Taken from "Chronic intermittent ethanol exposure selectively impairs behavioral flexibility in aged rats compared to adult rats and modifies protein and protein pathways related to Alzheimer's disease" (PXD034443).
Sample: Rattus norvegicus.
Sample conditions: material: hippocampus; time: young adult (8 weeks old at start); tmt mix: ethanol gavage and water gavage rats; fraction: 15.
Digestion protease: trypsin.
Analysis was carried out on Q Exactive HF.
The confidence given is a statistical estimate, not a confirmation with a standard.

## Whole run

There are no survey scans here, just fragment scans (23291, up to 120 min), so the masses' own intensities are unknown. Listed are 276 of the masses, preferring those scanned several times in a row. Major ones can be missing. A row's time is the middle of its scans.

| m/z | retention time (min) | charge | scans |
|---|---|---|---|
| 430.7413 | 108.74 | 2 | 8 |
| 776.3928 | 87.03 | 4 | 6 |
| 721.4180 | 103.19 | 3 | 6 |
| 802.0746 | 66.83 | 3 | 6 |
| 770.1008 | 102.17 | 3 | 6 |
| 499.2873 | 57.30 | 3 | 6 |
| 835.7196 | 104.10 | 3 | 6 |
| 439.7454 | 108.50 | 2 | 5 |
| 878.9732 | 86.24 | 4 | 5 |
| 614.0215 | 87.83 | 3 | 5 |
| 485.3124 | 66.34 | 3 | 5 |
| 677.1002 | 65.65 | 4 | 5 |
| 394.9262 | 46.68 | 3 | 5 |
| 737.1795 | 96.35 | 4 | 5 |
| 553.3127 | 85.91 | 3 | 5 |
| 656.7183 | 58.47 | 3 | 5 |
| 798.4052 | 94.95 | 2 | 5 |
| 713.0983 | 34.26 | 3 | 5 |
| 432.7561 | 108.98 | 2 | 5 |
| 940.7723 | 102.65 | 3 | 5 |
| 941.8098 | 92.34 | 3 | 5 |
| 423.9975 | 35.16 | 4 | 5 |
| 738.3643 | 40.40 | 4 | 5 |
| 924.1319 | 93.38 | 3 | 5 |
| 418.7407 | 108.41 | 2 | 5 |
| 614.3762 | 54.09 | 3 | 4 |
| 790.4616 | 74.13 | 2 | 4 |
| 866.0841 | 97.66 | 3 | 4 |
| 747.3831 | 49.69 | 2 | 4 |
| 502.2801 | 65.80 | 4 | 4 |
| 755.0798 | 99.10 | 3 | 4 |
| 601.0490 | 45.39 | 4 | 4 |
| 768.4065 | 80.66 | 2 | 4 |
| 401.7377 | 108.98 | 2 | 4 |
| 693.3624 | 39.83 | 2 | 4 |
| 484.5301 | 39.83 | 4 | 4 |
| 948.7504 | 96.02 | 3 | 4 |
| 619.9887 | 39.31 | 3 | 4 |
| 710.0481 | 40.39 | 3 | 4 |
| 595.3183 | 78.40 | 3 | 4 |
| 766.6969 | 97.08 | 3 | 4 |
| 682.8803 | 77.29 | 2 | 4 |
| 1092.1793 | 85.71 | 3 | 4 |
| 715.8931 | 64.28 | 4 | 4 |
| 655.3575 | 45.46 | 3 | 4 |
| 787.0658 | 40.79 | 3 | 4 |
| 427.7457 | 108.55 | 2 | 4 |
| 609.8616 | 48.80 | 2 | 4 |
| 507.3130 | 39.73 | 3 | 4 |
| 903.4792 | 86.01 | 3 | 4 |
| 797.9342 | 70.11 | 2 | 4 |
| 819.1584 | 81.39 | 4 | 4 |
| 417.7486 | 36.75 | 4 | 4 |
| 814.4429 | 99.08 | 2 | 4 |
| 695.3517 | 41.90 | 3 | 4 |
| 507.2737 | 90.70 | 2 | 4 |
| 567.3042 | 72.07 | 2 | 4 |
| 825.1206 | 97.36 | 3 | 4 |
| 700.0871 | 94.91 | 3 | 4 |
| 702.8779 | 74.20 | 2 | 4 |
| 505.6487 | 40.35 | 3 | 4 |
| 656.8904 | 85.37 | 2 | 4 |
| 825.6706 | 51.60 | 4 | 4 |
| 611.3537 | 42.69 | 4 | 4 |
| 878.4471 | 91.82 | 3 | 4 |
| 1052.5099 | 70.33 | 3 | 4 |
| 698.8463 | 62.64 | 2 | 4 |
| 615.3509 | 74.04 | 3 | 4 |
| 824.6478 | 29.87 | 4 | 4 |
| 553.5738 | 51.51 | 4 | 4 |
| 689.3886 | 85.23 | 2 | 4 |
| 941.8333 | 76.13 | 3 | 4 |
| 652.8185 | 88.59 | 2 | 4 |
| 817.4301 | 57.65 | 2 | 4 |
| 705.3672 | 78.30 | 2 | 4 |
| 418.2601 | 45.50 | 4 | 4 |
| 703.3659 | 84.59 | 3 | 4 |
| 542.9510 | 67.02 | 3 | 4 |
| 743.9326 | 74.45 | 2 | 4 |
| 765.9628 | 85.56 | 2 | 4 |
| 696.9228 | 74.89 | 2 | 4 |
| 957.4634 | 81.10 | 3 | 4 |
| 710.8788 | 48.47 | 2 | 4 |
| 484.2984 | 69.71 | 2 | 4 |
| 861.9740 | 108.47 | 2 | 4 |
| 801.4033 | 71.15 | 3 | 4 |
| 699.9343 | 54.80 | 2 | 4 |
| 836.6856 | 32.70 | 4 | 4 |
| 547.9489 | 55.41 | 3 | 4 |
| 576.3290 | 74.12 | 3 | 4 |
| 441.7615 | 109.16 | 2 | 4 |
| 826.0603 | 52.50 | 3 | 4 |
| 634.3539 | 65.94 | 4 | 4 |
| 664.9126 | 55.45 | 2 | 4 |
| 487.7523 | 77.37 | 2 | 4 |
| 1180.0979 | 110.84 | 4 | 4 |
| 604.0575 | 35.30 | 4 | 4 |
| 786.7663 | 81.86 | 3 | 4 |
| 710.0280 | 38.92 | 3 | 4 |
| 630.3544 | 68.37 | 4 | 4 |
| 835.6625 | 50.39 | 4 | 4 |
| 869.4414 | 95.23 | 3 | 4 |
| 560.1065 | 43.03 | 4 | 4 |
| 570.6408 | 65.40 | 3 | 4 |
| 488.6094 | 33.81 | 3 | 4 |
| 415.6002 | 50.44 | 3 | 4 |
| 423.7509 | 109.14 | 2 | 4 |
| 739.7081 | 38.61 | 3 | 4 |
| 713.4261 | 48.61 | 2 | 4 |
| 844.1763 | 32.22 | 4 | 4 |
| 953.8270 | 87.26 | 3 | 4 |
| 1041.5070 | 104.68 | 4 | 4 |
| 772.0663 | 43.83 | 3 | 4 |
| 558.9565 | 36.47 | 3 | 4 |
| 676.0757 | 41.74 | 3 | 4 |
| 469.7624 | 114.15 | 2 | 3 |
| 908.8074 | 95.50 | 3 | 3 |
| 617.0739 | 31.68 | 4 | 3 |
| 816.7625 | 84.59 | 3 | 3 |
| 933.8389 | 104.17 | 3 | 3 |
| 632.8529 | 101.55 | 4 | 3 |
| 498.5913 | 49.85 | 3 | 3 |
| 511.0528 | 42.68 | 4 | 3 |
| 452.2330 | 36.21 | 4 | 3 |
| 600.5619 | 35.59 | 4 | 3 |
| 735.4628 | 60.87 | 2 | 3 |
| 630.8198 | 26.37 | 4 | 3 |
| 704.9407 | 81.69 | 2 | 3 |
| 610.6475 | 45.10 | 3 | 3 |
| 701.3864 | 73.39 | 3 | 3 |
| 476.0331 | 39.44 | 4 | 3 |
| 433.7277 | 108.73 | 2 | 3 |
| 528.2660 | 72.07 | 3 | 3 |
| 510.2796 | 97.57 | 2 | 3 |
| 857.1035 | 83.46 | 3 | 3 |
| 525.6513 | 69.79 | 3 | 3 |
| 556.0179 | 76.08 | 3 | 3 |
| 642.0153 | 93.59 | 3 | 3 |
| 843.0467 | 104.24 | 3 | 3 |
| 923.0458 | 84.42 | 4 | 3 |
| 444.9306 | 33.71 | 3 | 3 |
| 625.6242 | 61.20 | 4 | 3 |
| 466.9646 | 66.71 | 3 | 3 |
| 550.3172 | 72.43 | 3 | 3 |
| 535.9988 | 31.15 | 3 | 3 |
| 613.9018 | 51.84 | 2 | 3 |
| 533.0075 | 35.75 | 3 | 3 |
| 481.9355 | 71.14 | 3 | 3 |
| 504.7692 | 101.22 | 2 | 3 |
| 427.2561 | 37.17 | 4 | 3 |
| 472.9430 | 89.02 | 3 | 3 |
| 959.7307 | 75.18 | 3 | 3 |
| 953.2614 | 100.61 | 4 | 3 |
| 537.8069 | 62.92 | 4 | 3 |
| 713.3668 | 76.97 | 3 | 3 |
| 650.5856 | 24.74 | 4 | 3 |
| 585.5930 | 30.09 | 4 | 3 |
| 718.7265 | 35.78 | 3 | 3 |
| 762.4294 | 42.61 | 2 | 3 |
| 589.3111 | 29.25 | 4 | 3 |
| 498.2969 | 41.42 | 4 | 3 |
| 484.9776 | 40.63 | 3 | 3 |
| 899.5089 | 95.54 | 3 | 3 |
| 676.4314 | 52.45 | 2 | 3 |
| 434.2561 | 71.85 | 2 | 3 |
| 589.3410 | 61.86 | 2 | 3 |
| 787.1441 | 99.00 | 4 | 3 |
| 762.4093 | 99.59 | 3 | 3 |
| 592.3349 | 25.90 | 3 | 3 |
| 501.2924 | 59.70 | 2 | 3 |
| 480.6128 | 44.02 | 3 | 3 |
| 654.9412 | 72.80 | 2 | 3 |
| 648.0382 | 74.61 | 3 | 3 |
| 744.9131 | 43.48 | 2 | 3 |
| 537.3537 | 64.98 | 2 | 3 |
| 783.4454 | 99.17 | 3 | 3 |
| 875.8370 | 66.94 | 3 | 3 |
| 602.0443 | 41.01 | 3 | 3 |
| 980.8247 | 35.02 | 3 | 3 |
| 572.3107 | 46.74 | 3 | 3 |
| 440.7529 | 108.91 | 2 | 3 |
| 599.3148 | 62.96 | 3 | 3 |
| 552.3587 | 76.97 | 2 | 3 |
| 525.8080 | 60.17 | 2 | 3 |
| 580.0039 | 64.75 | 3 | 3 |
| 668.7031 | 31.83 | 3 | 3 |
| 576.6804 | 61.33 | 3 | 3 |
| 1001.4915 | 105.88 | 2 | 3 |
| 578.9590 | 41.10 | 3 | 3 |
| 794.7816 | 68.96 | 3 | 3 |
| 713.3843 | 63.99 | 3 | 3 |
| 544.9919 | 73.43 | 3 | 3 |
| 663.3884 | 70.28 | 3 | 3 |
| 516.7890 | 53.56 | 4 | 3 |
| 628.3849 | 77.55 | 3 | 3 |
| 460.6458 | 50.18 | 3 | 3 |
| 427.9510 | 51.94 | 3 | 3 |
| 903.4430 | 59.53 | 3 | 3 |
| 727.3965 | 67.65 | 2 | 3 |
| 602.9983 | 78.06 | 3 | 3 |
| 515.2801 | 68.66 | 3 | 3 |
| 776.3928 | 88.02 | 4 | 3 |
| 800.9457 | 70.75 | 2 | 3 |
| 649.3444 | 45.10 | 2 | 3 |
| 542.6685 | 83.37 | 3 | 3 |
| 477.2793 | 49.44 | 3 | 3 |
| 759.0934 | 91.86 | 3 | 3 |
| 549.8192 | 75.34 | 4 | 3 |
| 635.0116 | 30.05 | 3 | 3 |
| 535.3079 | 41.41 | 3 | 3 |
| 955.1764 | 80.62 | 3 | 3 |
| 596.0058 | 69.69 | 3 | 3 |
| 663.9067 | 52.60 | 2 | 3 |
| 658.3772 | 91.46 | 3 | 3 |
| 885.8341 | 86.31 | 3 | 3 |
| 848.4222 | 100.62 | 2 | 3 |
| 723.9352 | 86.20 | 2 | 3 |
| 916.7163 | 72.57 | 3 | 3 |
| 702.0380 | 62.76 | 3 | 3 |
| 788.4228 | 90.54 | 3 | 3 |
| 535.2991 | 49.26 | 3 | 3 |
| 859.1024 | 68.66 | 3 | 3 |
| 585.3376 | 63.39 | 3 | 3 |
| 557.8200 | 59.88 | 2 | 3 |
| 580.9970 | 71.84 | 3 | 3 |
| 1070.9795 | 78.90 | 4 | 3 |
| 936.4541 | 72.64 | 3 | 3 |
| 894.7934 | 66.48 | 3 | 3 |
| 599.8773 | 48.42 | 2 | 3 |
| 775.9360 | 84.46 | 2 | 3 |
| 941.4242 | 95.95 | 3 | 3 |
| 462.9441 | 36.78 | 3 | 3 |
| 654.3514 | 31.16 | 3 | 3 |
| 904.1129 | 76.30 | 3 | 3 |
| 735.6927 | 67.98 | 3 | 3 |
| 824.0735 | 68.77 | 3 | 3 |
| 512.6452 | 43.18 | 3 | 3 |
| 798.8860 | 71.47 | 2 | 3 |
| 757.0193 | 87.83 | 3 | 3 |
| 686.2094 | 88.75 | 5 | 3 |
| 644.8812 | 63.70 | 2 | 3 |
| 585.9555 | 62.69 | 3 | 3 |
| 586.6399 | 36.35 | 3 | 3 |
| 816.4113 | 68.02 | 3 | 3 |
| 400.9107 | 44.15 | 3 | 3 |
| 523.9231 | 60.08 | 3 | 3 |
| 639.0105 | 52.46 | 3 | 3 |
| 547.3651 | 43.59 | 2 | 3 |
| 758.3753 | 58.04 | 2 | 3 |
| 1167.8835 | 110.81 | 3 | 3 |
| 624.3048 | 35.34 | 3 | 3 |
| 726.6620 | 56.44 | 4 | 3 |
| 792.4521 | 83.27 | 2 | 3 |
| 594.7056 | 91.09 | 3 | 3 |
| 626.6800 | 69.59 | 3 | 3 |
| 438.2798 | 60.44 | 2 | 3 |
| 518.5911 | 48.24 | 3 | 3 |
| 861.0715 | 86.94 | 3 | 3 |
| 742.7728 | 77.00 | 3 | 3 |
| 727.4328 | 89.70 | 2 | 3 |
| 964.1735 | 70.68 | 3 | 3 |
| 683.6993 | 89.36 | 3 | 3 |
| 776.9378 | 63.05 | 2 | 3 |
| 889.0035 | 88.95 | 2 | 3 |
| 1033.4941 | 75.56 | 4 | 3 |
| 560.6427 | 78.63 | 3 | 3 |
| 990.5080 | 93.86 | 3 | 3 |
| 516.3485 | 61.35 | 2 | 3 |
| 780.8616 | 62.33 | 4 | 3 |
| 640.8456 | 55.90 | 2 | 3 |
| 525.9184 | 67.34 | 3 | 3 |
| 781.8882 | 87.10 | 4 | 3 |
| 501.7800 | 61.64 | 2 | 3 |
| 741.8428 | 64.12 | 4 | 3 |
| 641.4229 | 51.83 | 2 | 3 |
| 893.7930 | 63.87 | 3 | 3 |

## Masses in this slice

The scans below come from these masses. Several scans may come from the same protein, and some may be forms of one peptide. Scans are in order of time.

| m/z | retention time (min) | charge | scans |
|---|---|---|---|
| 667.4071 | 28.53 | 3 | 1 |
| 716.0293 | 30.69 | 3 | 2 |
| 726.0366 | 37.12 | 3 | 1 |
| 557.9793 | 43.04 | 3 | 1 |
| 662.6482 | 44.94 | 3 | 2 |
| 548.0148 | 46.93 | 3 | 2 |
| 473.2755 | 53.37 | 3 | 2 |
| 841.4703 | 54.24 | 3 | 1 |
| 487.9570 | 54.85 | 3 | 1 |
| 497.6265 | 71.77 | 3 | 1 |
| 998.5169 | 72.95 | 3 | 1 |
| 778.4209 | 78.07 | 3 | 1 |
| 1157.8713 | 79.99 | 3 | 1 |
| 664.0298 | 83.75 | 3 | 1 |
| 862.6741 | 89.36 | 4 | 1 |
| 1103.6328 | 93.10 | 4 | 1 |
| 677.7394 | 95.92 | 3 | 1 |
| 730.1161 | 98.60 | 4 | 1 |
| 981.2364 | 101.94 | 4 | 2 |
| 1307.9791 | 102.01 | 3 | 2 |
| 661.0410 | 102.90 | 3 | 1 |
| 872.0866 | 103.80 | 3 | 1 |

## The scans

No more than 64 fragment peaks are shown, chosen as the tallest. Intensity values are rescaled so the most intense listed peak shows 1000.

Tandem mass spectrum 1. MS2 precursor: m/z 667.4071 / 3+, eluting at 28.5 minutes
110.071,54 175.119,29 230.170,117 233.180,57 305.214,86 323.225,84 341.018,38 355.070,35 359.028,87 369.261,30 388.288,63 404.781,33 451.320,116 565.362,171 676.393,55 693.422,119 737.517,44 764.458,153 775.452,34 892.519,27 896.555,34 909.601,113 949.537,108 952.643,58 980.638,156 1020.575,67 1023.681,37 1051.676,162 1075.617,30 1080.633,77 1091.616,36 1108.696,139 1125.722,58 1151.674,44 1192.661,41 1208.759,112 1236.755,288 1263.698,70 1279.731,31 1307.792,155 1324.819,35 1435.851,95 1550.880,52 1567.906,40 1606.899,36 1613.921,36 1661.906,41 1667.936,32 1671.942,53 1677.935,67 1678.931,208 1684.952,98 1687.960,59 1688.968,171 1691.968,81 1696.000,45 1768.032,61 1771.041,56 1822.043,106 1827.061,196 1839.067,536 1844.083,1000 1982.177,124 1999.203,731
Assignments:
y(1): 451.32
y(2): 565.36
y(3): 693.42
y(4): 764.46
y(5): 892.52
y(6): 949.54
y(7): 1020.58
y(8): 1091.62
y(9): 1192.66
y(10): 1263.70
b(1): 737.52
b(1)++: 369.26
b(2)++: 404.78
b(3): 909.60
b(4): 980.64
b(5): 1051.68
b(6): 1108.70
b(7): 1236.76
b(8): 1307.79
b(9): 1435.85
b(10)++: 775.45
y(3)-NH3: 676.39
a(4): 952.64
a(5): 1023.68
a(7): 1208.76
whole tag: 305.21
ID: (tmtpro)-K(tmtpro)ATAAGQAQNK(tmtpro)
Reliability: 0.99
Could also be: none close
Protein: Rho guanine nucleotide exchange factor 10-like protein (Arhgef10l, M0RBM9)

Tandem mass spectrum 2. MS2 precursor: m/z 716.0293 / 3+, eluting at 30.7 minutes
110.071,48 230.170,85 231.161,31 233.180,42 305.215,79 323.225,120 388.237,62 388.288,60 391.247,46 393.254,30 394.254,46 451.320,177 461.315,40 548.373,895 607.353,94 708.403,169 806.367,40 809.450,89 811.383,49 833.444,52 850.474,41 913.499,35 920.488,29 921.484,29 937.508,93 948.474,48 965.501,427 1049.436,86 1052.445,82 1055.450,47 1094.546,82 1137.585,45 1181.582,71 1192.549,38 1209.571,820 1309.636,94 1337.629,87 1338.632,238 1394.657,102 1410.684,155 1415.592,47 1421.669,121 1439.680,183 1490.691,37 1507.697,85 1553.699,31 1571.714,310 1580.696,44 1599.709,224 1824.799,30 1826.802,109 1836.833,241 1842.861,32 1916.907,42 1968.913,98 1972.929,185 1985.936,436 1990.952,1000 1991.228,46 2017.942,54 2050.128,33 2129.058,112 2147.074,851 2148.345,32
Assignments:
y(1): 451.32
y(2): 548.37
y(3): 708.40
y(4): 809.45
y(5): 937.51
y(7): 1181.58
b(1): 461.32
b(1)++: 231.16
b(4): 850.47
b(5): 965.50
b(6): 1094.55
b(7): 1209.57
b(8): 1337.63
y(5)-NH3: 920.49
b(2)-NH3: 607.35
b(4)-NH3: 833.44
b(5)-NH3: 948.47
b(7)-NH3: 1192.55
b(10)-H2O: 1580.70
a(8): 1309.64
whole tag: 305.22
y(5)-NH3 isotope: 921.48
ID: (tmtpro)-RYPEDEDQTC(cam)PK(tmtpro)
Reliability: 0.99
Could also be: none close
Protein: RCG22866, isoform CRA_a (rCG_22866, A6KPA5)

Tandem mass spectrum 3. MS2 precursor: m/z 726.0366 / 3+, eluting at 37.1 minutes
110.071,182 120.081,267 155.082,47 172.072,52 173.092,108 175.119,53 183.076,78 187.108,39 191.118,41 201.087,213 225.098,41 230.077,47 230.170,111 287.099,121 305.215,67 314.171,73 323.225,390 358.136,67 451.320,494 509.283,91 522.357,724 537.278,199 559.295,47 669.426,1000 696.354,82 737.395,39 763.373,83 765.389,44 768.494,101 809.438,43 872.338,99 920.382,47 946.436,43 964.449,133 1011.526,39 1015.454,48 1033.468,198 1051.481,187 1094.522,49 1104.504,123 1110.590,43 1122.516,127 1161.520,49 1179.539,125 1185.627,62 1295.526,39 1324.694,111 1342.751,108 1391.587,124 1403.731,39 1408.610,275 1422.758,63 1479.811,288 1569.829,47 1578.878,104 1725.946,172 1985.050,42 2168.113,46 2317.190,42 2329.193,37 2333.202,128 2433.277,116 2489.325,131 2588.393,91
Assignments:
y(1): 451.32
y(2): 522.36
y(3): 669.43
y(4): 768.49
b(5): 537.28
b(7): 763.37
b(9): 964.45
b(10): 1051.48
b(11): 1122.52
b(12): 1179.54
b(14): 1408.61
b(9)-H2O: 946.44
b(10)-H2O: 1033.47
b(11)-H2O: 1104.50
b(12)-H2O: 1161.52
b(14)-NH3: 1391.59
a(5): 509.28
a(11): 1094.52
int(GN): 172.07
int(ND): 230.08
int(GND): 287.10
int(AGND): 358.14
H immonium: 110.07
F immonium: 120.08
whole tag: 305.22
ID: LGTQHPESNSAGNDVFAK(tmtpro)
Reliability: 0.99
Could also be: none close
Protein: Chloride intracellular channel protein 6 (Clic6, Q811Q2)

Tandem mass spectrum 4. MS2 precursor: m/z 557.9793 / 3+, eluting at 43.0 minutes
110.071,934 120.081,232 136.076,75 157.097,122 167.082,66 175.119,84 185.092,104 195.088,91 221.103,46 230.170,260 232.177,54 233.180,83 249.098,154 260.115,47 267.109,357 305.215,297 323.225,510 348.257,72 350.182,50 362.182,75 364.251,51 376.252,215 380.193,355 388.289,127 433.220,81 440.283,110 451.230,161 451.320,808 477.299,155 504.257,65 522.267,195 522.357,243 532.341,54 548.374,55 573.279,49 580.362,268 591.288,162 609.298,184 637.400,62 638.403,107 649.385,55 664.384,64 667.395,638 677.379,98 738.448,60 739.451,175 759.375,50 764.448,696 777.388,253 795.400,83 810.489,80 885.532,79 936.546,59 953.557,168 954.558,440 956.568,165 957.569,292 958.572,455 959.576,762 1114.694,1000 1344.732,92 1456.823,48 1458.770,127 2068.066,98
Assignments:
y(1): 451.32
y(2): 580.36
y(3): 667.40
y(4): 764.45
b(2): 267.11
b(3): 380.19
b(4): 451.23
b(5): 522.27
b(6): 609.30
b(8): 795.40
y(3)-H2O: 649.39
b(2)-H2O: 249.10
b(3)-H2O: 362.18
b(4)-H2O: 433.22
b(5)-H2O: 504.26
b(6)-H2O: 591.29
b(8)-H2O: 777.39
int(PS-CO): 157.10
int(PS-H2O): 167.08
int(PS): 185.09
H immonium: 110.07
whole tag: 305.22
ID: EHIAASVSIPSEK(tmtpro)
Reliability: 0.99
Could also be: none close
Protein: Large proline-rich protein BAG6 (Bag6, Q6MG49)

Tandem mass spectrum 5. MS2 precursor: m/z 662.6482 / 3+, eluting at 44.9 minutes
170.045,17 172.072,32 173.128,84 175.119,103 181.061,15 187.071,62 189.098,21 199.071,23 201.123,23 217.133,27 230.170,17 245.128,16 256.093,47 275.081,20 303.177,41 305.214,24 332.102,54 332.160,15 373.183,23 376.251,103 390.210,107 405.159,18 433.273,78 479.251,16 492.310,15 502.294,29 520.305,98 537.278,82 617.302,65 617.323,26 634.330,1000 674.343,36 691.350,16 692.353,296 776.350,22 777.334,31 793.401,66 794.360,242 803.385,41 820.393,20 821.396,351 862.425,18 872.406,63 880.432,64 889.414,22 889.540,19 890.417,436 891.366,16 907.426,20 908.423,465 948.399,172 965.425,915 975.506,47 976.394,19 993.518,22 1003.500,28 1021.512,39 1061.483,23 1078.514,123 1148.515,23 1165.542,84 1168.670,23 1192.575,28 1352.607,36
Assignments:
y(1): 175.12
y(2): 303.18
y(3): 390.21
y(4): 537.28
y(5): 634.33
y(6): 794.36
y(8): 965.43
y(10): 1165.54
y(14)++: 777.33
b(1): 376.25
b(2): 433.27
b(3): 520.31
b(5): 692.35
b(6): 821.40
b(7): 908.42
b(8): 1021.51
b(10): 1192.58
b(11): 1352.61
y(3)-NH3: 373.18
y(5)-NH3: 617.30
y(6)-H2O: 776.35
y(8)-NH3: 948.40
y(9)-NH3: 1061.48
y(10)-NH3: 1148.52
b(3)-H2O: 502.29
b(4)-H2O: 617.32
b(5)-H2O: 674.34
b(6)-H2O: 803.39
b(7)-H2O: 890.42
b(8)-H2O: 1003.50
a(3): 492.31
a(6): 793.40
a(7): 880.43
a(8): 993.52
int(GN): 172.07
int(SI-CO): 173.13
int(GE): 187.07
int(SI): 201.12
int(PF-CO): 217.13
int(PF): 245.13
int(NC(cam)): 275.08
int(GNC(cam)): 332.10
int(PFS): 332.16
int(C(cam)PF): 405.16
whole tag: 305.21
ID: (tmtpro)-AGSDGESIGNC(cam)PFSQR
Reliability: 0.99
Could also be: none close
Protein: Chloride intracellular channel protein 6 (Clic6, Q811Q2) (or a close relative)

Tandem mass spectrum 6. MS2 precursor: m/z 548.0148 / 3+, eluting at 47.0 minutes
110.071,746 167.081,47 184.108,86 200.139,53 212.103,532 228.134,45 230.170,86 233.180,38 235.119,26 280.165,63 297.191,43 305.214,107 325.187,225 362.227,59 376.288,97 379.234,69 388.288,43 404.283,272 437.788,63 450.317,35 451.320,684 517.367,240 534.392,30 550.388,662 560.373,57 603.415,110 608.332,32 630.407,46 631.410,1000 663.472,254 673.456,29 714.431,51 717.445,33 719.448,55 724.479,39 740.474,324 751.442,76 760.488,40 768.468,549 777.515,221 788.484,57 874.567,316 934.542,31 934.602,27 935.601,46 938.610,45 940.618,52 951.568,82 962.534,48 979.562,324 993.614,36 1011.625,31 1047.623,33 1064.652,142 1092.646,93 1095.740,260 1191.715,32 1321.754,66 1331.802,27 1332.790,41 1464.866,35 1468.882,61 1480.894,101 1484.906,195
Assignments:
y(1): 451.32
y(2): 550.39
y(3): 663.47
y(4): 777.52
y(5): 874.57
y(5)++: 437.79
y(6): 1011.63
b(1): 404.28
b(2): 517.37
b(3): 631.41
b(4): 768.47
b(6): 979.56
b(7): 1092.65
b(8): 1191.72
y(4)-NH3: 760.49
b(4)-NH3: 751.44
b(6)-NH3: 962.53
a(1): 376.29
a(3): 603.42
a(4): 740.47
a(6): 951.57
a(7): 1064.65
int(PN-CO): 184.11
int(LN-CO): 200.14
int(PN): 212.10
int(LN): 228.13
int(HP): 235.12
int(PNI): 325.19
H immonium: 110.07
whole tag: 305.21
ID: (tmtpro)-VLNHPNIVK(tmtpro)
Reliability: 0.99
Could also be: none close
Protein: Serine/threonine-protein kinase MARK2 (Mark2, O08679)

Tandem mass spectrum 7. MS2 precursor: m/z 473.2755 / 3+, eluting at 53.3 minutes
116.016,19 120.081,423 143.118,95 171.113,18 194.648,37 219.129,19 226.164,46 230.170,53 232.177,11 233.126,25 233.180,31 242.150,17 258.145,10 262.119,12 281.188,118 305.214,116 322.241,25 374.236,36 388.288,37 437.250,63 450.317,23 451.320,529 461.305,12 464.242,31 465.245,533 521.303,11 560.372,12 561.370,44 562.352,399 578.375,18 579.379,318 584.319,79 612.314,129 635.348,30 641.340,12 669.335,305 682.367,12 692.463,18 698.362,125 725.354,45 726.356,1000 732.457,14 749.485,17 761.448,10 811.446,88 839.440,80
Assignments:
y(1): 451.32
y(1)++: 226.16
y(2): 579.38
y(3): 692.46
y(4): 749.49
b(1): 465.25
b(2): 612.31
b(3): 669.34
b(4): 726.36
b(5): 839.44
y(2)-H2O: 561.37
y(2)-NH3: 562.35
y(4)-NH3: 732.46
a(1): 437.25
a(2): 584.32
a(3): 641.34
a(4): 698.36
a(5): 811.45
int(GL-CO): 143.12
int(GL): 171.11
int(LQ): 242.15
int(FGG): 262.12
F immonium: 120.08
whole tag: 305.21
ID: (tmtpro)-C(cam)FGGLQK(tmtpro)
Reliability: 0.99
Could also be: none close
Protein: S-formylglutathione hydrolase (Esd, B0BNE5)

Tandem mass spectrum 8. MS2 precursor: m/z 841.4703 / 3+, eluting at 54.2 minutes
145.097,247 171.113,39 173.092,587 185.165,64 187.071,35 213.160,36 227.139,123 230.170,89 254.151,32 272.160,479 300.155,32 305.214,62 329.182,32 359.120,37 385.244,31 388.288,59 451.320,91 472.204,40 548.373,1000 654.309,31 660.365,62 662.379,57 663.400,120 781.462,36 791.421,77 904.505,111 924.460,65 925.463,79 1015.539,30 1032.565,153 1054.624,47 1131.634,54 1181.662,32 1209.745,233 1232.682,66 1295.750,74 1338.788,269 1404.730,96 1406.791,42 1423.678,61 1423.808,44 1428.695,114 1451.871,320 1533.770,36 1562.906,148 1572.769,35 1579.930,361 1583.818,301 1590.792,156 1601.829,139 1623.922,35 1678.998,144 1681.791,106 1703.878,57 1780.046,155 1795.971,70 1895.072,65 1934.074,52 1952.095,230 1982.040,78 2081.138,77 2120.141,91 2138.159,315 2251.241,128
Assignments:
y(1): 451.32
y(2): 548.37
y(3): 663.40
y(5): 1209.75
y(6): 1338.79
y(7): 1451.87
y(8): 1579.93
y(9): 1679.00
y(10): 1780.05
y(11): 1895.07
y(12): 1952.10
y(13): 2081.14
y(14): 2138.16
y(15): 2251.24
b(2): 173.09
b(3): 272.16
b(4): 385.24
y(8)-NH3: 1562.91
y(8)-H2O++: 781.46
y(12)-H2O: 1934.07
y(13)-NH3++: 1032.57
y(14)-H2O: 2120.14
b(3)-H2O: 254.15
b(10)-H2O: 925.46
a(2): 145.10
int(AV): 171.11
int(VL-CO): 185.17
int(GE): 187.07
int(VL): 213.16
int(LGE): 300.16
int(TVQ): 329.18
int(GEGD): 359.12
int(NK(tmtpro)D): 662.38
int(ENK(tmtpro)D): 791.42
whole tag: 305.21
ID: TAVLGEGDTVQLENK(tmtpro)DPK(tmtpro)
Reliability: 0.99
Could also be: none close
Protein: Pirin (Pir, Q5M827)

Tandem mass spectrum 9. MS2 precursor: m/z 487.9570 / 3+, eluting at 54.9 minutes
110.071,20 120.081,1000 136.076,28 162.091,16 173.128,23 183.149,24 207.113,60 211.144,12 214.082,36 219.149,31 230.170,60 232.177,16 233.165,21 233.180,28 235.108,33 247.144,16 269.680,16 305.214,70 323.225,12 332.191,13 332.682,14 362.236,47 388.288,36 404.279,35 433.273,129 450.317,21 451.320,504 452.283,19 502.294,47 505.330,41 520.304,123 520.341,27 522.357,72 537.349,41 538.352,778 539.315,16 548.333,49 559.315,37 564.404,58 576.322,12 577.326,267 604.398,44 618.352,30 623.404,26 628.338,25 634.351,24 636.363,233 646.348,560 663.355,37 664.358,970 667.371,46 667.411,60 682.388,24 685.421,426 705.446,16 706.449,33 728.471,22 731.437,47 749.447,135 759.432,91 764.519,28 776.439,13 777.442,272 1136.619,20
Assignments:
y(1): 451.32
y(2): 538.35
y(2)++: 269.68
y(3): 685.42
b(1): 362.24
b(2): 433.27
b(3): 520.30
b(4): 577.33
b(5): 664.36
b(6): 777.44
y(2)-H2O: 520.34
y(3)-H2O: 667.41
b(3)-H2O: 502.29
b(4)-H2O: 559.32
b(5)-H2O: 646.35
b(6)-H2O: 759.43
a(5): 636.36
a(6): 749.45
int(FS-CO): 207.11
int(FS): 235.11
F immonium: 120.08
whole tag: 305.21
ID: (tmtpro)-GASGSIFSK(tmtpro)
Reliability: 0.99
Could also be: none close
Protein: Serine/threonine-protein kinase MARK2 (Mark2, O08679)

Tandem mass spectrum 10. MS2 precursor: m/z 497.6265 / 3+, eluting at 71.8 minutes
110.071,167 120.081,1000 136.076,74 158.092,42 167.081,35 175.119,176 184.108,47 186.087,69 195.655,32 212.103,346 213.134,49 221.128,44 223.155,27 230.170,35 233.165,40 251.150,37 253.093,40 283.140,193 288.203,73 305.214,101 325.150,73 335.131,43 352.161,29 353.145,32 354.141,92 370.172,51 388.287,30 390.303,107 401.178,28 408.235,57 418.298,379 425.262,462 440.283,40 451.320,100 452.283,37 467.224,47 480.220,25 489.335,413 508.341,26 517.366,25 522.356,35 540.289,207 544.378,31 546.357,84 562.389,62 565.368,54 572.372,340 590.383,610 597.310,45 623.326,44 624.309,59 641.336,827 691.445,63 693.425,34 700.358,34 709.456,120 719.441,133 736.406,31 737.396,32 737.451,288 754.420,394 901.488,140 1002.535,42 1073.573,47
Assignments:
y(1): 175.12
y(2): 288.20
y(3): 425.26
y(3)++: 213.13
y(4): 540.29
y(5): 641.34
y(6): 754.42
y(7): 901.49
y(8): 1002.54
y(9): 1073.57
b(1): 418.30
b(2): 489.34
b(3): 590.38
b(4): 737.45
y(1)-NH3: 158.09
y(3)-NH3: 408.24
y(5)-H2O: 623.33
y(5)-NH3: 624.31
y(6)-H2O: 736.41
y(6)-NH3: 737.40
b(3)-H2O: 572.37
b(4)-H2O: 719.44
a(1): 390.30
a(3): 562.39
a(4): 709.46
int(HI-CO): 223.16
int(HI): 251.15
int(DH): 253.09
int(TDH): 354.14
int(ITDH): 467.22
H immonium: 110.07
F immonium: 120.08
whole tag: 305.21
ID: (tmtpro)-IATFITDHIR
Reliability: 0.99
Could also be: none close
Protein: S-formylglutathione hydrolase (Esd, B0BNE5)

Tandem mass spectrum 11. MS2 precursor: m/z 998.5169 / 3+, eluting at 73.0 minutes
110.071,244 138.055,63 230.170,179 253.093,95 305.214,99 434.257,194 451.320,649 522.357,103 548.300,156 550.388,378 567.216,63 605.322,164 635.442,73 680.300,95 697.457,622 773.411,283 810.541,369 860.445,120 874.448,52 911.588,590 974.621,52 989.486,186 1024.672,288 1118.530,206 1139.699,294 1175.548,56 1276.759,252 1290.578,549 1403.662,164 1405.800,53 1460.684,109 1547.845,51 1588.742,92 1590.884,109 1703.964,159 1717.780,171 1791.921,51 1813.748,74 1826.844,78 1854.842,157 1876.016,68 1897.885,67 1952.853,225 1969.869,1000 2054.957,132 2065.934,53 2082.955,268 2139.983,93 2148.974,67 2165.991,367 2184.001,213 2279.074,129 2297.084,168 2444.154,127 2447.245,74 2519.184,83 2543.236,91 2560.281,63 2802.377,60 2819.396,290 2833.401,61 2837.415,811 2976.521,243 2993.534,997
Assignments:
y(1): 451.32
y(2): 550.39
y(3): 697.46
y(4): 810.54
y(5): 911.59
y(6): 1024.67
y(7): 1139.70
y(8): 1276.76
y(9): 1405.80
y(11): 1590.88
y(12): 1703.96
y(14): 1876.02
y(21): 2560.28
b(1): 434.26
b(2): 548.30
b(3): 605.32
b(5): 773.41
b(6): 860.45
b(7): 989.49
b(8): 1118.53
b(9): 1175.55
b(10): 1290.58
b(11): 1403.66
b(12): 1460.68
b(13): 1588.74
b(14): 1717.78
b(15): 1854.84
b(16): 1969.87
b(17): 2082.96
b(18): 2184.00
b(19): 2297.08
b(20): 2444.15
b(21): 2543.24
b(16)-NH3: 1952.85
b(17)-NH3: 2065.93
b(18)-H2O: 2165.99
b(19)-H2O: 2279.07
a(15): 1826.84
a(17): 2054.96
parent: 2993.53
int(HD): 253.09
H immonium: 110.07
whole tag: 305.21
ID: (tmtpro)-ENGPASEEGDLGQEHDITLFVK(tmtpro)
Reliability: 0.99
Could also be: none close
Protein: Chloride intracellular channel protein 6 (Clic6, Q811Q2)

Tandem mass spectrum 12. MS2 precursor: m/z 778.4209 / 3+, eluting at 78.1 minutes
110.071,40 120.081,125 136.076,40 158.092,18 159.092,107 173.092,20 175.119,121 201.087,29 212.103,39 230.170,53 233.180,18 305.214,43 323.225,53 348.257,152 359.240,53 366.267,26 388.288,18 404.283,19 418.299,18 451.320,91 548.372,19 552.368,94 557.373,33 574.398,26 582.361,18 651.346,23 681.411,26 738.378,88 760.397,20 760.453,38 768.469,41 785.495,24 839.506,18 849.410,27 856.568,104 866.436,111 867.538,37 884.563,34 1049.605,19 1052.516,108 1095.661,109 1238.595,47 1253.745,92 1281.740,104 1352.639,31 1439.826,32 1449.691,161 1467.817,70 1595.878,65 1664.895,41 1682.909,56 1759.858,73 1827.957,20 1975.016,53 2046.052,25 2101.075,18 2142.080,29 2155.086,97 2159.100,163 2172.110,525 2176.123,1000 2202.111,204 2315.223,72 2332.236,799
Assignments:
y(1): 175.12
y(3): 359.24
y(5): 651.35
y(6): 738.38
y(7): 866.44
y(8): 1052.52
y(9): 1238.60
y(10): 1352.64
y(11): 1449.69
y(14): 1759.86
b(1): 418.30
b(2): 574.40
b(4): 785.50
b(5): 884.56
b(7): 1095.66
b(8): 1281.74
b(9): 1467.82
b(10): 1595.88
b(11): 1682.91
b(13): 1975.02
b(14): 2046.05
y(1)-NH3: 158.09
y(7)-NH3: 849.41
b(2)-NH3: 557.37
b(4)-NH3: 768.47
b(5)-NH3: 867.54
b(11)-H2O: 1664.90
b(12)-H2O: 1827.96
a(5): 856.57
a(8): 1253.75
a(9): 1439.83
Y immonium: 136.08
W immonium: 159.09
whole tag: 305.21
ID: (tmtpro)-LRPNVPNWWQSYEALR
Reliability: 0.99
Could also be: none close
Protein: Activin receptor type-1B (Acvr1b, P80202)

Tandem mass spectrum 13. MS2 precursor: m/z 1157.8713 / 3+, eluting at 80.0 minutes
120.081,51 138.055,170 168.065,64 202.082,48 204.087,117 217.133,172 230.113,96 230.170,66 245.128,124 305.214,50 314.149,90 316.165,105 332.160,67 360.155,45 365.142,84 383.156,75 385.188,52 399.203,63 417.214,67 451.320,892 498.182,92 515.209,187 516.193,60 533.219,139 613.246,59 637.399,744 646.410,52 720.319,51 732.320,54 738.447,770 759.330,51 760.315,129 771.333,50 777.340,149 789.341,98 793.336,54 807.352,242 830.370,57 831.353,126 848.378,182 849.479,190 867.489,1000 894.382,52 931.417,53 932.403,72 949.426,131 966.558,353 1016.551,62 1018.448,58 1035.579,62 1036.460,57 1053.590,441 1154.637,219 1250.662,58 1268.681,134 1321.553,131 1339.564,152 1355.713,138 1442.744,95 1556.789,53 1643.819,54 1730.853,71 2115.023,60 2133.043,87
Assignments:
y(1): 451.32
y(2): 637.40
y(3): 738.45
y(4): 867.49
y(5): 966.56
y(6): 1053.59
y(7): 1154.64
y(8): 1268.68
y(9): 1355.71
y(10): 1442.74
y(11): 1556.79
y(12): 1643.82
y(13): 1730.85
y(17): 2133.04
b(2): 230.11
b(5): 533.22
b(7): 777.34
b(8): 848.38
b(9): 949.43
b(10): 1036.46
b(13): 1339.56
y(4)-H2O: 849.48
y(6)-H2O: 1035.58
y(8)-H2O: 1250.66
y(17)-H2O: 2115.02
b(5)-H2O: 515.21
b(5)-NH3: 516.19
b(6)-NH3: 613.25
b(7)-H2O: 759.33
b(7)-NH3: 760.32
b(8)-H2O: 830.37
b(8)-NH3: 831.35
b(9)-H2O: 931.42
b(9)-NH3: 932.40
b(10)-H2O: 1018.45
b(13)-H2O: 1321.55
int(SN): 202.08
int(PF-CO): 217.13
int(PF): 245.13
int(PFS-H2O): 314.15
int(PFA): 316.17
int(PFS): 332.16
int(DPF): 360.16
int(PFAT): 417.21
F immonium: 120.08
whole tag: 305.21
ID: QTSTDPFATSSTDPFSASSNSSNTSVETWK(tmtpro)
Reliability: 0.99
Could also be: none close
Protein: Epidermal growth factor receptor pathway substrate 15 (Eps15, A0A8I5YC99)

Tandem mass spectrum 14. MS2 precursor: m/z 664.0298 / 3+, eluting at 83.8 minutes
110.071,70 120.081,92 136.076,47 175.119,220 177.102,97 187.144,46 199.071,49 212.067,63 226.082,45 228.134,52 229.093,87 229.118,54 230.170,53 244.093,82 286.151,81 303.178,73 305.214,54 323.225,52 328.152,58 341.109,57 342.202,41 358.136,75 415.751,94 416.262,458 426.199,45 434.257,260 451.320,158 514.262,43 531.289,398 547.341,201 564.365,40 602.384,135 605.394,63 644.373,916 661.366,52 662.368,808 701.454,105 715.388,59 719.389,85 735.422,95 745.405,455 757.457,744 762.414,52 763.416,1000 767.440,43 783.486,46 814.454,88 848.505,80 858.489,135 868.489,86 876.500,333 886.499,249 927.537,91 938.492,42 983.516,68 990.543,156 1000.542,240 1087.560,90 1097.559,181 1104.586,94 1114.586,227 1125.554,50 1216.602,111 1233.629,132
Assignments:
y(1): 175.12
y(2): 303.18
y(3): 416.26
y(4): 531.29
y(5): 644.37
y(6): 757.46
y(7): 886.50
y(8): 1000.54
y(9): 1114.59
b(1): 434.26
b(2): 547.34
b(3): 662.37
b(4): 763.42
b(5): 876.50
b(6): 990.54
b(7): 1104.59
b(8): 1233.63
y(2)-NH3: 286.15
y(4)-NH3: 514.26
y(7)-H2O: 868.49
y(8)-NH3: 983.52
y(9)-NH3: 1097.56
b(4)-H2O: 745.41
b(5)-H2O: 858.49
b(7)-NH3: 1087.56
b(8)-NH3: 1216.60
a(4): 735.42
a(5): 848.51
int(NE-H2O): 226.08
int(LN): 228.13
int(NN): 229.09
int(LD): 229.12
int(NE): 244.09
int(IID): 342.20
int(NNE): 358.14
whole tag: 305.21
ID: (tmtpro)-ELDTLNNEIIDLQR
Reliability: 0.99
Could also be: none close
Protein: Epidermal growth factor receptor pathway substrate 15 (Eps15, A0A8I5YC99)

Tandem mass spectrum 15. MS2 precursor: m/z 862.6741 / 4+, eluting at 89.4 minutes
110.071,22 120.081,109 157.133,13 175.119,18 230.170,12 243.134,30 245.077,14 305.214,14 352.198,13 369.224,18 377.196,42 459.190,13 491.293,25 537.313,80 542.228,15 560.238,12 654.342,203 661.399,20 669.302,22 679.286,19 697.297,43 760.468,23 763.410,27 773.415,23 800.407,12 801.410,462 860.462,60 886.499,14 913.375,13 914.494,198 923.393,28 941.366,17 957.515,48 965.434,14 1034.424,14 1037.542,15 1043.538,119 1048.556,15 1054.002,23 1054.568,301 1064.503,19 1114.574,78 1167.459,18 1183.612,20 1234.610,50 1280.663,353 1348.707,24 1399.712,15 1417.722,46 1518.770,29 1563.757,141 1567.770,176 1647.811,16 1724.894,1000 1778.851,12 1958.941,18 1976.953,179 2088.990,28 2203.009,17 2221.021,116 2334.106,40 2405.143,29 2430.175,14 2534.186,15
Assignments:
y(1): 175.12
y(3): 369.22
y(5): 537.31
y(7): 763.41
y(8): 860.46
y(9): 957.52
y(10): 1054.57
y(11): 1183.61
y(12): 1280.66
y(13): 1417.72
y(14): 1518.77
y(15): 1647.81
y(16): 1778.85
y(18): 1976.95
y(20): 2221.02
y(21): 2334.11
y(22): 2405.14
y(23): 2534.19
b(3): 654.34
b(4): 801.41
b(5): 914.49
b(6): 1043.54
b(7): 1114.57
y(3)-NH3: 352.20
y(10)-NH3: 1037.54
y(13)-H2O: 1399.71
y(18)-H2O: 1958.94
y(20)-H2O: 2203.01
a(4): 773.42
a(5): 886.50
int(LE): 243.13
int(DE): 245.08
int(EPTM): 459.19
int(PTMET): 560.24
int(PTMETH): 697.30
H immonium: 110.07
F immonium: 120.08
whole tag: 305.21
ID: (tmtpro)-SFDFLEALDEPTMETHPEPPPPEPAPPR
Reliability: 0.99
Could also be: none close
Protein: Apical junction component 1 homolog (Ajm1, D3ZTF0)

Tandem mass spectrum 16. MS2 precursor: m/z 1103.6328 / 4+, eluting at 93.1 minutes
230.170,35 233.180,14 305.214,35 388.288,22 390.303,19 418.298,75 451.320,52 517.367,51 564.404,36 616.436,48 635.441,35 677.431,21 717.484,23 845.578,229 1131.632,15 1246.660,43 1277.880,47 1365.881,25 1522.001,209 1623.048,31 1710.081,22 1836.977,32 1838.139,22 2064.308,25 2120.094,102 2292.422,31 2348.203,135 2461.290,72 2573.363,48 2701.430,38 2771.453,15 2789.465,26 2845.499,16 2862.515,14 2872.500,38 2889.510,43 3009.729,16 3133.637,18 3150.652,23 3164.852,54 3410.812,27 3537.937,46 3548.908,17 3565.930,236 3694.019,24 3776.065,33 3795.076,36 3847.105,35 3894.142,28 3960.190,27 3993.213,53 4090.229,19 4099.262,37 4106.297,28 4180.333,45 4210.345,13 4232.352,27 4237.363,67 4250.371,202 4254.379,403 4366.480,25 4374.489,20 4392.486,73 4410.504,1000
Assignments:
y(1): 451.32
y(2): 564.40
y(3): 635.44
y(5): 845.58
y(6): 1277.88
y(8): 1522.00
y(9): 1623.05
y(10): 1710.08
y(11): 1838.14
y(13): 2064.31
y(15): 2292.42
b(1): 418.30
b(2): 517.37
b(3): 616.44
b(4): 717.48
b(8): 1131.63
b(9): 1246.66
b(14): 1836.98
b(17): 2120.09
b(19): 2348.20
b(20): 2461.29
b(23): 2789.47
b(23)-H2O: 2771.45
b(24)-H2O: 2872.50
b(27)-H2O: 3548.91
a(1): 390.30
int(PFK(tmtpro)): 677.43
whole tag: 305.21
ID: (tmtpro)-IVVTGNNEDISFSRPADLDLIQSTPFK(tmtpro)PLALK(tmtpro)
Reliability: 0.99
Could also be: none close
Protein: Mitochondrial fission factor (Mff, Q4KM98)

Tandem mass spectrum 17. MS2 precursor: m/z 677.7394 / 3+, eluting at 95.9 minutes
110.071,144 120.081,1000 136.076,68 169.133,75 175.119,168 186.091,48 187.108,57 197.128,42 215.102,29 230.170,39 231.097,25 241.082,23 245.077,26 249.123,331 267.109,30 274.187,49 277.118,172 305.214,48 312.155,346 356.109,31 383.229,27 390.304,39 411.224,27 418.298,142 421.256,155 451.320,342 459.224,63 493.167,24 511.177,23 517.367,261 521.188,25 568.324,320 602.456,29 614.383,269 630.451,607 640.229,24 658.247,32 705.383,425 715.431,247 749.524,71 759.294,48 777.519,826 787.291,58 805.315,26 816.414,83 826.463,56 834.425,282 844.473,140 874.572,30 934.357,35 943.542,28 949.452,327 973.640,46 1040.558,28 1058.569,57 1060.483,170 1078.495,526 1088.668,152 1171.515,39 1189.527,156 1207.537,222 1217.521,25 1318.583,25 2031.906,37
Assignments:
y(1): 451.32
y(2): 614.38
y(3): 715.43
y(4): 844.47
y(5): 943.54
y(6): 1058.57
b(1): 418.30
b(2): 517.37
b(3): 630.45
b(4): 777.52
b(5): 874.57
b(6): 973.64
b(7): 1088.67
y(4)-H2O: 826.46
y(6)-H2O: 1040.56
a(1): 390.30
a(3): 602.46
a(4): 749.52
int(PV-CO): 169.13
int(VD-CO): 187.11
int(PV): 197.13
int(VD): 215.10
int(ET): 231.10
int(PVD): 312.16
int(PVDV): 411.22
int(FPVD): 459.22
F immonium: 120.08
Y immonium: 136.08
whole tag: 305.21
ID: (tmtpro)-IVIFPVDVETYK(tmtpro)
Reliability: 0.99
Could also be: none close
Protein: Poly (ADP-ribose) polymerase family, member 9 (Parp9, A0A8I6AD67)

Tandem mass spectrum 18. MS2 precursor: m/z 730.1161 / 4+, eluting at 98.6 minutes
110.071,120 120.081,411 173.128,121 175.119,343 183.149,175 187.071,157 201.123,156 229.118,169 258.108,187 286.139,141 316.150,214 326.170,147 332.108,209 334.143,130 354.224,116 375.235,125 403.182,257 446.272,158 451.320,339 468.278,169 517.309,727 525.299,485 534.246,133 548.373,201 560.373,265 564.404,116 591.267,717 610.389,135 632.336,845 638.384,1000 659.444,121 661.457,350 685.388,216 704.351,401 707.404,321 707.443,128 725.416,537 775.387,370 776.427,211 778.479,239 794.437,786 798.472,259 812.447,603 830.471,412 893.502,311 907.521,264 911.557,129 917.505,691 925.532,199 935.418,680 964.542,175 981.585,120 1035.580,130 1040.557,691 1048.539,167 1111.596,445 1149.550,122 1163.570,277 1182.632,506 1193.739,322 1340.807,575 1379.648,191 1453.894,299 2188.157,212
Assignments:
y(1): 175.12
y(3): 375.24
y(4): 446.27
y(5): 517.31
y(6): 632.34
y(8): 830.47
y(9): 917.51
y(10): 1048.54
y(11): 1163.57
y(13): 1379.65
b(1): 468.28
b(2): 525.30
b(3): 638.38
b(4): 725.42
b(5): 812.45
b(6): 925.53
b(7): 1040.56
b(8): 1111.60
b(9): 1182.63
b(4)-H2O: 707.40
b(5)-H2O: 794.44
b(6)-H2O: 907.52
a(3): 610.39
int(IS-CO): 173.13
int(DA): 187.07
int(IS): 201.12
int(LD): 229.12
int(DAA): 258.11
int(VEG): 286.14
int(SLD): 316.15
int(SED): 332.11
int(SSLD): 403.18
ID: (tmtpro)-YGISSLDAAVEGASEDMSVVDAASLR
Reliability: 0.99
Could also be: none close
Protein: Mitochondrial fission factor (Mff, Q4KM98)

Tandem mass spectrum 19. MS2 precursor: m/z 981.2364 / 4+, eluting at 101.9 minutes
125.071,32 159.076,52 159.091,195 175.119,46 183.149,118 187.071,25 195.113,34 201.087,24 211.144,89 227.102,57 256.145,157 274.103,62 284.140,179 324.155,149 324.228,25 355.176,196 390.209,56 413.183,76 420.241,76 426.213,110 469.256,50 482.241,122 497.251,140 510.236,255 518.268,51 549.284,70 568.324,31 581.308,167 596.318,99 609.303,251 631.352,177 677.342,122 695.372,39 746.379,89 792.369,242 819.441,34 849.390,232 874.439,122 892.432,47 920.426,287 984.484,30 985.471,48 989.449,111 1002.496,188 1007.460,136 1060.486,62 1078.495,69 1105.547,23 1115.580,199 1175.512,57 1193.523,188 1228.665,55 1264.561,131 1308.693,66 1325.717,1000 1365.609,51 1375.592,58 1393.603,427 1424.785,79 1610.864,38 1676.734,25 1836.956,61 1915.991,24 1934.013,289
Assignments:
y(1): 175.12
y(3): 390.21
y(4): 518.27
y(5): 631.35
y(6): 746.38
y(7): 874.44
y(8): 1002.50
y(9): 1115.58
y(10): 1228.67
y(11): 1325.72
y(12): 1424.79
y(13): 1610.86
y(15): 1836.96
y(16): 1934.01
b(1): 420.24
b(2): 549.28
b(3): 677.34
b(4): 792.37
b(5): 849.39
b(6): 920.43
b(7): 1007.46
b(8): 1078.50
b(9): 1193.52
b(10): 1264.56
b(11): 1393.60
b(13): 1676.73
y(8)-H2O: 984.48
y(8)-NH3: 985.47
y(11)-NH3: 1308.69
y(16)-H2O: 1915.99
b(7)-H2O: 989.45
b(8)-H2O: 1060.49
b(9)-H2O: 1175.51
b(11)-H2O: 1375.59
a(6): 892.43
a(11): 1365.61
int(AS): 159.08
int(PI-CO): 183.15
int(AD): 187.07
int(PP): 195.11
int(AE): 201.09
int(PI): 211.14
int(EP): 227.10
int(PW-CO): 256.15
int(SAD): 274.10
int(PW): 284.14
int(PPE): 324.16
int(PII): 324.23
int(PWA): 355.18
int(EPW): 413.18
int(PWAA): 426.21
int(PWAAA): 497.25
int(PPEW): 510.24
int(PWAAAV): 596.32
int(PPEWV): 609.30
int(PIIQQD): 695.37
W immonium: 159.09
ID: (tmtpro)-DEQDGASADAEPWAAAVPPEWVPIIQQDIQSQR
Reliability: 0.99
Could also be: none close
Protein: Large proline-rich protein BAG6 (Bag6, Q6MG49)

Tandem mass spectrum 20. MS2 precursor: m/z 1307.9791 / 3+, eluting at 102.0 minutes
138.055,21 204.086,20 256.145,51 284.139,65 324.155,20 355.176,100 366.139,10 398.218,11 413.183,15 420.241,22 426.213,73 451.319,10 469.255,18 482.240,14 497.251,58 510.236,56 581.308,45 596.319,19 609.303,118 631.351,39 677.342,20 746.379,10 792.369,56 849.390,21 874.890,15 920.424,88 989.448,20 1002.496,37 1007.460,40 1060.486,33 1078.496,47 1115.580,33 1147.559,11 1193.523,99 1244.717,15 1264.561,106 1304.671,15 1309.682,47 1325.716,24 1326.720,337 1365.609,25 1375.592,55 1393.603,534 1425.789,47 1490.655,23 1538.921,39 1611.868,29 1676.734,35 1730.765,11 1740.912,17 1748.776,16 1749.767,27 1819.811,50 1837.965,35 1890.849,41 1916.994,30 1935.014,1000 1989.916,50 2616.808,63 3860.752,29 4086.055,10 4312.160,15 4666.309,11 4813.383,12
Same neutral mass as scan 19, in a different charge state and at about the same time. Shared peaks include scan 19's b(10), b(11), b(13), y(5), y(6), y(8), y(9) and y(11).
Assignments:
y(5): 631.35
y(6): 746.38
y(8): 1002.50
y(9): 1115.58
y(11): 1325.72
b(1): 420.24
b(3): 677.34
b(4): 792.37
b(5): 849.39
b(6): 920.42
b(7): 1007.46
b(8): 1078.50
b(9): 1193.52
b(10): 1264.56
b(11): 1393.60
b(12): 1490.66
b(13): 1676.73
y(16)-NH3: 1916.99
b(7)-H2O: 989.45
b(8)-H2O: 1060.49
b(11)-H2O: 1375.59
a(11): 1365.61
int(PPE): 324.16
int(PWA): 355.18
int(EPW): 413.18
int(PWAA): 426.21
int(PWAAA): 497.25
int(PPEW): 510.24
int(PWAAAV): 596.32
int(PPEWV): 609.30
ID: (tmtpro)-DEQDGASADAEPWAAAVPPEWVPIIQQDIQSQR
Reliability: 0.99
Could also be: none close
Protein: Large proline-rich protein BAG6 (Bag6, Q6MG49)

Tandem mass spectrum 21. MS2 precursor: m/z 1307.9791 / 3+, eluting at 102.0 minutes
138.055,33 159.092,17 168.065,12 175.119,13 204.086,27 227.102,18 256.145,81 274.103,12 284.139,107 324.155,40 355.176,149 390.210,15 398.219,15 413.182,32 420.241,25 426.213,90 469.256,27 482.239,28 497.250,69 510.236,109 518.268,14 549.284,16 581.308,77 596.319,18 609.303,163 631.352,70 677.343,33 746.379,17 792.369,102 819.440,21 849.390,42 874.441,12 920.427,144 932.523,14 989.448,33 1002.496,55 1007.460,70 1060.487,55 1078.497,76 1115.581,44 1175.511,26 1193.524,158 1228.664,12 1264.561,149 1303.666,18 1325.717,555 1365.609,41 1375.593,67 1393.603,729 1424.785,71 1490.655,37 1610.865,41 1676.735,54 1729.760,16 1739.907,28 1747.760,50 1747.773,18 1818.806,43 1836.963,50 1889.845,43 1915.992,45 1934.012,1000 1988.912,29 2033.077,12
The same precursor as scan 20 and at about the same time. Recurring here: scan 20's b(11), b(12), b(13), y(5), y(6), y(8), y(9) and y(11).
Assignments:
y(1): 175.12
y(3): 390.21
y(4): 518.27
y(5): 631.35
y(6): 746.38
y(7): 874.44
y(8): 1002.50
y(9): 1115.58
y(10): 1228.66
y(11): 1325.72
y(12): 1424.79
y(13): 1610.87
y(14): 1739.91
y(15): 1836.96
y(16): 1934.01
y(17): 2033.08
b(1): 420.24
b(2): 549.28
b(3): 677.34
b(4): 792.37
b(5): 849.39
b(6): 920.43
b(7): 1007.46
b(8): 1078.50
b(9): 1193.52
b(10): 1264.56
b(11): 1393.60
b(12): 1490.66
b(13): 1676.74
b(14): 1747.77
b(15): 1818.81
b(16): 1889.85
b(17): 1988.91
y(16)-H2O: 1915.99
b(7)-H2O: 989.45
b(8)-H2O: 1060.49
b(9)-H2O: 1175.51
b(11)-H2O: 1375.59
b(14)-H2O: 1729.76
a(11): 1365.61
int(EP): 227.10
int(PW-CO): 256.15
int(SAD): 274.10
int(PW): 284.14
int(PPE): 324.16
int(PWA): 355.18
int(EPW): 413.18
int(PWAA): 426.21
int(PWAAA): 497.25
int(PPEW): 510.24
int(PWAAAV): 596.32
int(PPEWV): 609.30
W immonium: 159.09
ID: (tmtpro)-DEQDGASADAEPWAAAVPPEWVPIIQQDIQSQR
Reliability: 0.99
Could also be: none close
Protein: Large proline-rich protein BAG6 (Bag6, Q6MG49)

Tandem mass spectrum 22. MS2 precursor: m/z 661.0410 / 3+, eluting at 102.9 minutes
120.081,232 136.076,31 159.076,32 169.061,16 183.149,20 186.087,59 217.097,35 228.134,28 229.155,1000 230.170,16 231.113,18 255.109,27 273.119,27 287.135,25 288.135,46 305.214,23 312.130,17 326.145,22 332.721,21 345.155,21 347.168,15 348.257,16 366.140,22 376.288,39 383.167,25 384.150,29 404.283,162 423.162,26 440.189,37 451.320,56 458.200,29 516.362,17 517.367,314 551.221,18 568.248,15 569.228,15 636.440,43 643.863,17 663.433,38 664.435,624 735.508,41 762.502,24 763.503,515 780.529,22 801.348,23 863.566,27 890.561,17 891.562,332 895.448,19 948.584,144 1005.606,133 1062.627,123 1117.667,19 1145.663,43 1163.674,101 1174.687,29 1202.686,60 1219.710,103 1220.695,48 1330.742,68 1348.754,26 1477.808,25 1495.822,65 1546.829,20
Assignments:
y(2): 229.16
b(1): 404.28
b(2): 517.37
b(3): 664.44
b(4): 763.50
b(5): 891.56
b(6): 948.58
b(7): 1005.61
b(8): 1062.63
b(9): 1163.67
b(10): 1220.70
b(11): 1348.75
b(12): 1495.82
b(9)-H2O: 1145.66
b(10)-H2O: 1202.69
b(11)-H2O: 1330.74
b(12)-H2O: 1477.81
a(1): 376.29
a(3): 636.44
a(4): 735.51
a(5): 863.57
int(GT): 159.08
int(QG): 186.09
int(VQ): 228.13
int(GGGT): 273.12
int(TGQ): 287.14
F immonium: 120.08
whole tag: 305.21
ID: (tmtpro)-VIFVQGGGTGQFSAVPL
Reliability: 0.99
Could also be: none close
Protein: Phosphoserine aminotransferase (Psat1, A0A0G2KAC0)

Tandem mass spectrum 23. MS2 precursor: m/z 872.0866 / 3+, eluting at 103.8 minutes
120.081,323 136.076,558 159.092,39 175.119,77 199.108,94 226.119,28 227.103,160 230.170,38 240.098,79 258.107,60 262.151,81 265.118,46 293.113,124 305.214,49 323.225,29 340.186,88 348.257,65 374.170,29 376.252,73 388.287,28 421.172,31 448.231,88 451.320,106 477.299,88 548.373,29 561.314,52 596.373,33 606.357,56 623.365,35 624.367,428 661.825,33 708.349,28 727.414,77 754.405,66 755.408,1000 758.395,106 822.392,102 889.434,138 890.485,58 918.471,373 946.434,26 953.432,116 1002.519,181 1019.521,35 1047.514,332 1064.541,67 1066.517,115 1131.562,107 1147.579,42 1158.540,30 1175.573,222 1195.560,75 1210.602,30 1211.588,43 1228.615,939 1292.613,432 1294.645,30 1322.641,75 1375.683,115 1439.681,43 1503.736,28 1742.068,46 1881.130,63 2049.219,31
Assignments:
y(1): 175.12
y(2): 262.15
y(3): 448.23
y(4): 561.31
y(5): 708.35
y(6): 822.39
y(7): 953.43
y(8): 1066.52
y(9): 1195.56
y(10): 1292.61
y(11): 1439.68
b(1): 376.25
b(2): 477.30
b(3): 624.37
b(4): 755.41
b(5): 918.47
b(6): 1047.51
b(7): 1175.57
b(8): 1322.64
y(6)-CH4SO: 758.40
y(7)-CH4SO: 889.43
y(8)-CH4SO: 1002.52
y(9)-CH4SO: 1131.56
y(10)-CH4SO: 1228.62
y(11)-CH4SO: 1375.68
y(12)-CH4SO: 1503.74
b(3)-H2O: 606.36
b(7)-NH3: 1158.54
a(1): 348.26
a(3): 596.37
a(4): 727.41
a(6): 1019.52
a(7): 1147.58
a(8): 1294.65
int(PE-CO): 199.11
int(PE): 227.10
int(EQ-H2O): 240.10
int(EQ): 258.11
int(YE-CO): 265.12
int(YE): 293.11
int(PEL): 340.19
int(FPE): 374.17
int(YEQ): 421.17
F immonium: 120.08
Y immonium: 136.08
W immonium: 159.09
whole tag: 305.21
ID: (tmtpro)-ATFMYEQFPELMNM(ox)LWSR
Reliability: 0.99
Could also be: none close
Protein: Clathrin interactor 1 (Clint1, A0A0G2JW94)

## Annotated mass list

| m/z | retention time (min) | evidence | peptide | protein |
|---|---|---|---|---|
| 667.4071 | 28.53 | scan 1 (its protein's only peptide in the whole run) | (tmtpro)-K(tmtpro)ATAAGQAQNK(tmtpro) | Arhgef10l (rests on one peptide) |
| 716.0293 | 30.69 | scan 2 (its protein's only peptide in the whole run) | (tmtpro)-RYPEDEDQTC(cam)PK(tmtpro) | RCG22866, isoform CRA_a (A6KPA5) (rests on one peptide) |
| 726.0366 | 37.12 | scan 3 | LGTQHPESNSAGNDVFAK(tmtpro) | Clic6 |
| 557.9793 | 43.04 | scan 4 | EHIAASVSIPSEK(tmtpro) | Bag6 |
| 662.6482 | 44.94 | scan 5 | (tmtpro)-AGSDGESIGNC(cam)PFSQR | Clic6 (or a close relative) |
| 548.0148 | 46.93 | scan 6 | (tmtpro)-VLNHPNIVK(tmtpro) | Mark2 |
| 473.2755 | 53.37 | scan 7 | (tmtpro)-C(cam)FGGLQK(tmtpro) | Esd |
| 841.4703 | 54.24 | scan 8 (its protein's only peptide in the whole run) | TAVLGEGDTVQLENK(tmtpro)DPK(tmtpro) | Pir (rests on one peptide) |
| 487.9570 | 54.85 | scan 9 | (tmtpro)-GASGSIFSK(tmtpro) | Mark2 |
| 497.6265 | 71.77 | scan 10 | (tmtpro)-IATFITDHIR | Esd |
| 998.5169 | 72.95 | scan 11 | (tmtpro)-ENGPASEEGDLGQEHDITLFVK(tmtpro) | Clic6 |
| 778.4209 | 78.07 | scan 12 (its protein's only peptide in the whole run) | (tmtpro)-LRPNVPNWWQSYEALR | Acvr1b (rests on one peptide) |
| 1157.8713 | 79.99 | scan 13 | QTSTDPFATSSTDPFSASSNSSNTSVETWK(tmtpro) | Eps15 |
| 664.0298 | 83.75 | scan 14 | (tmtpro)-ELDTLNNEIIDLQR | Eps15 |
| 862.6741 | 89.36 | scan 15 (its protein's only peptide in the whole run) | (tmtpro)-SFDFLEALDEPTMETHPEPPPPEPAPPR | Ajm1 (rests on one peptide) |
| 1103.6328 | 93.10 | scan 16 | (tmtpro)-IVVTGNNEDISFSRPADLDLIQSTPFK(tmtpro)PLALK(tmtpro) | Mff |
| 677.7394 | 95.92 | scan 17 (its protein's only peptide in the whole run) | (tmtpro)-IVIFPVDVETYK(tmtpro) | Parp9 (rests on one peptide) |
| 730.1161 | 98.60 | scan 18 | (tmtpro)-YGISSLDAAVEGASEDMSVVDAASLR | Mff |
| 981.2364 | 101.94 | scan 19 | (tmtpro)-DEQDGASADAEPWAAAVPPEWVPIIQQDIQSQR | Bag6 |
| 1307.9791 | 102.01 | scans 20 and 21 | (tmtpro)-DEQDGASADAEPWAAAVPPEWVPIIQQDIQSQR | Bag6 |
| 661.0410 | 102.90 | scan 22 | (tmtpro)-VIFVQGGGTGQFSAVPL | Psat1 |
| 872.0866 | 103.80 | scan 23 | (tmtpro)-ATFMYEQFPELMNM(ox)LWSR | Clint1 |

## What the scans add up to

- Scans 3, 5 and 11: 3 peptides of Chloride intracellular channel protein 6 (Clic6, Q811Q2). These scans cover residues 363-400 and 467-484 of its 612 residues. 1 of the peptides could also come from a close relative.
- Scans 4, 19, 20 and 21: 2 peptides of Large proline-rich protein BAG6 (Bag6, Q6MG49). These scans cover residues 44-56 and 1012-1044 of its 1146 residues.
- Scans 6 and 9: 2 peptides of Serine/threonine-protein kinase MARK2 (Mark2, O08679). These scans cover residues 106-114 and 572-580 of its 722 residues.
- Scans 7 and 10: 2 peptides of S-formylglutathione hydrolase (Esd, B0BNE5). These scans cover residues 11-17 and 265-274 of its 282 residues.
- Scans 13 and 14: 2 peptides of Epidermal growth factor receptor pathway substrate 15 (Eps15, A0A8I5YC99). These scans cover residues 370-383 and 697-726 of its 933 residues.
- Scans 16 and 18: 2 peptides of Mitochondrial fission factor (Mff, Q4KM98). These scans cover residues 57-88 and 148-173 of its 218 residues.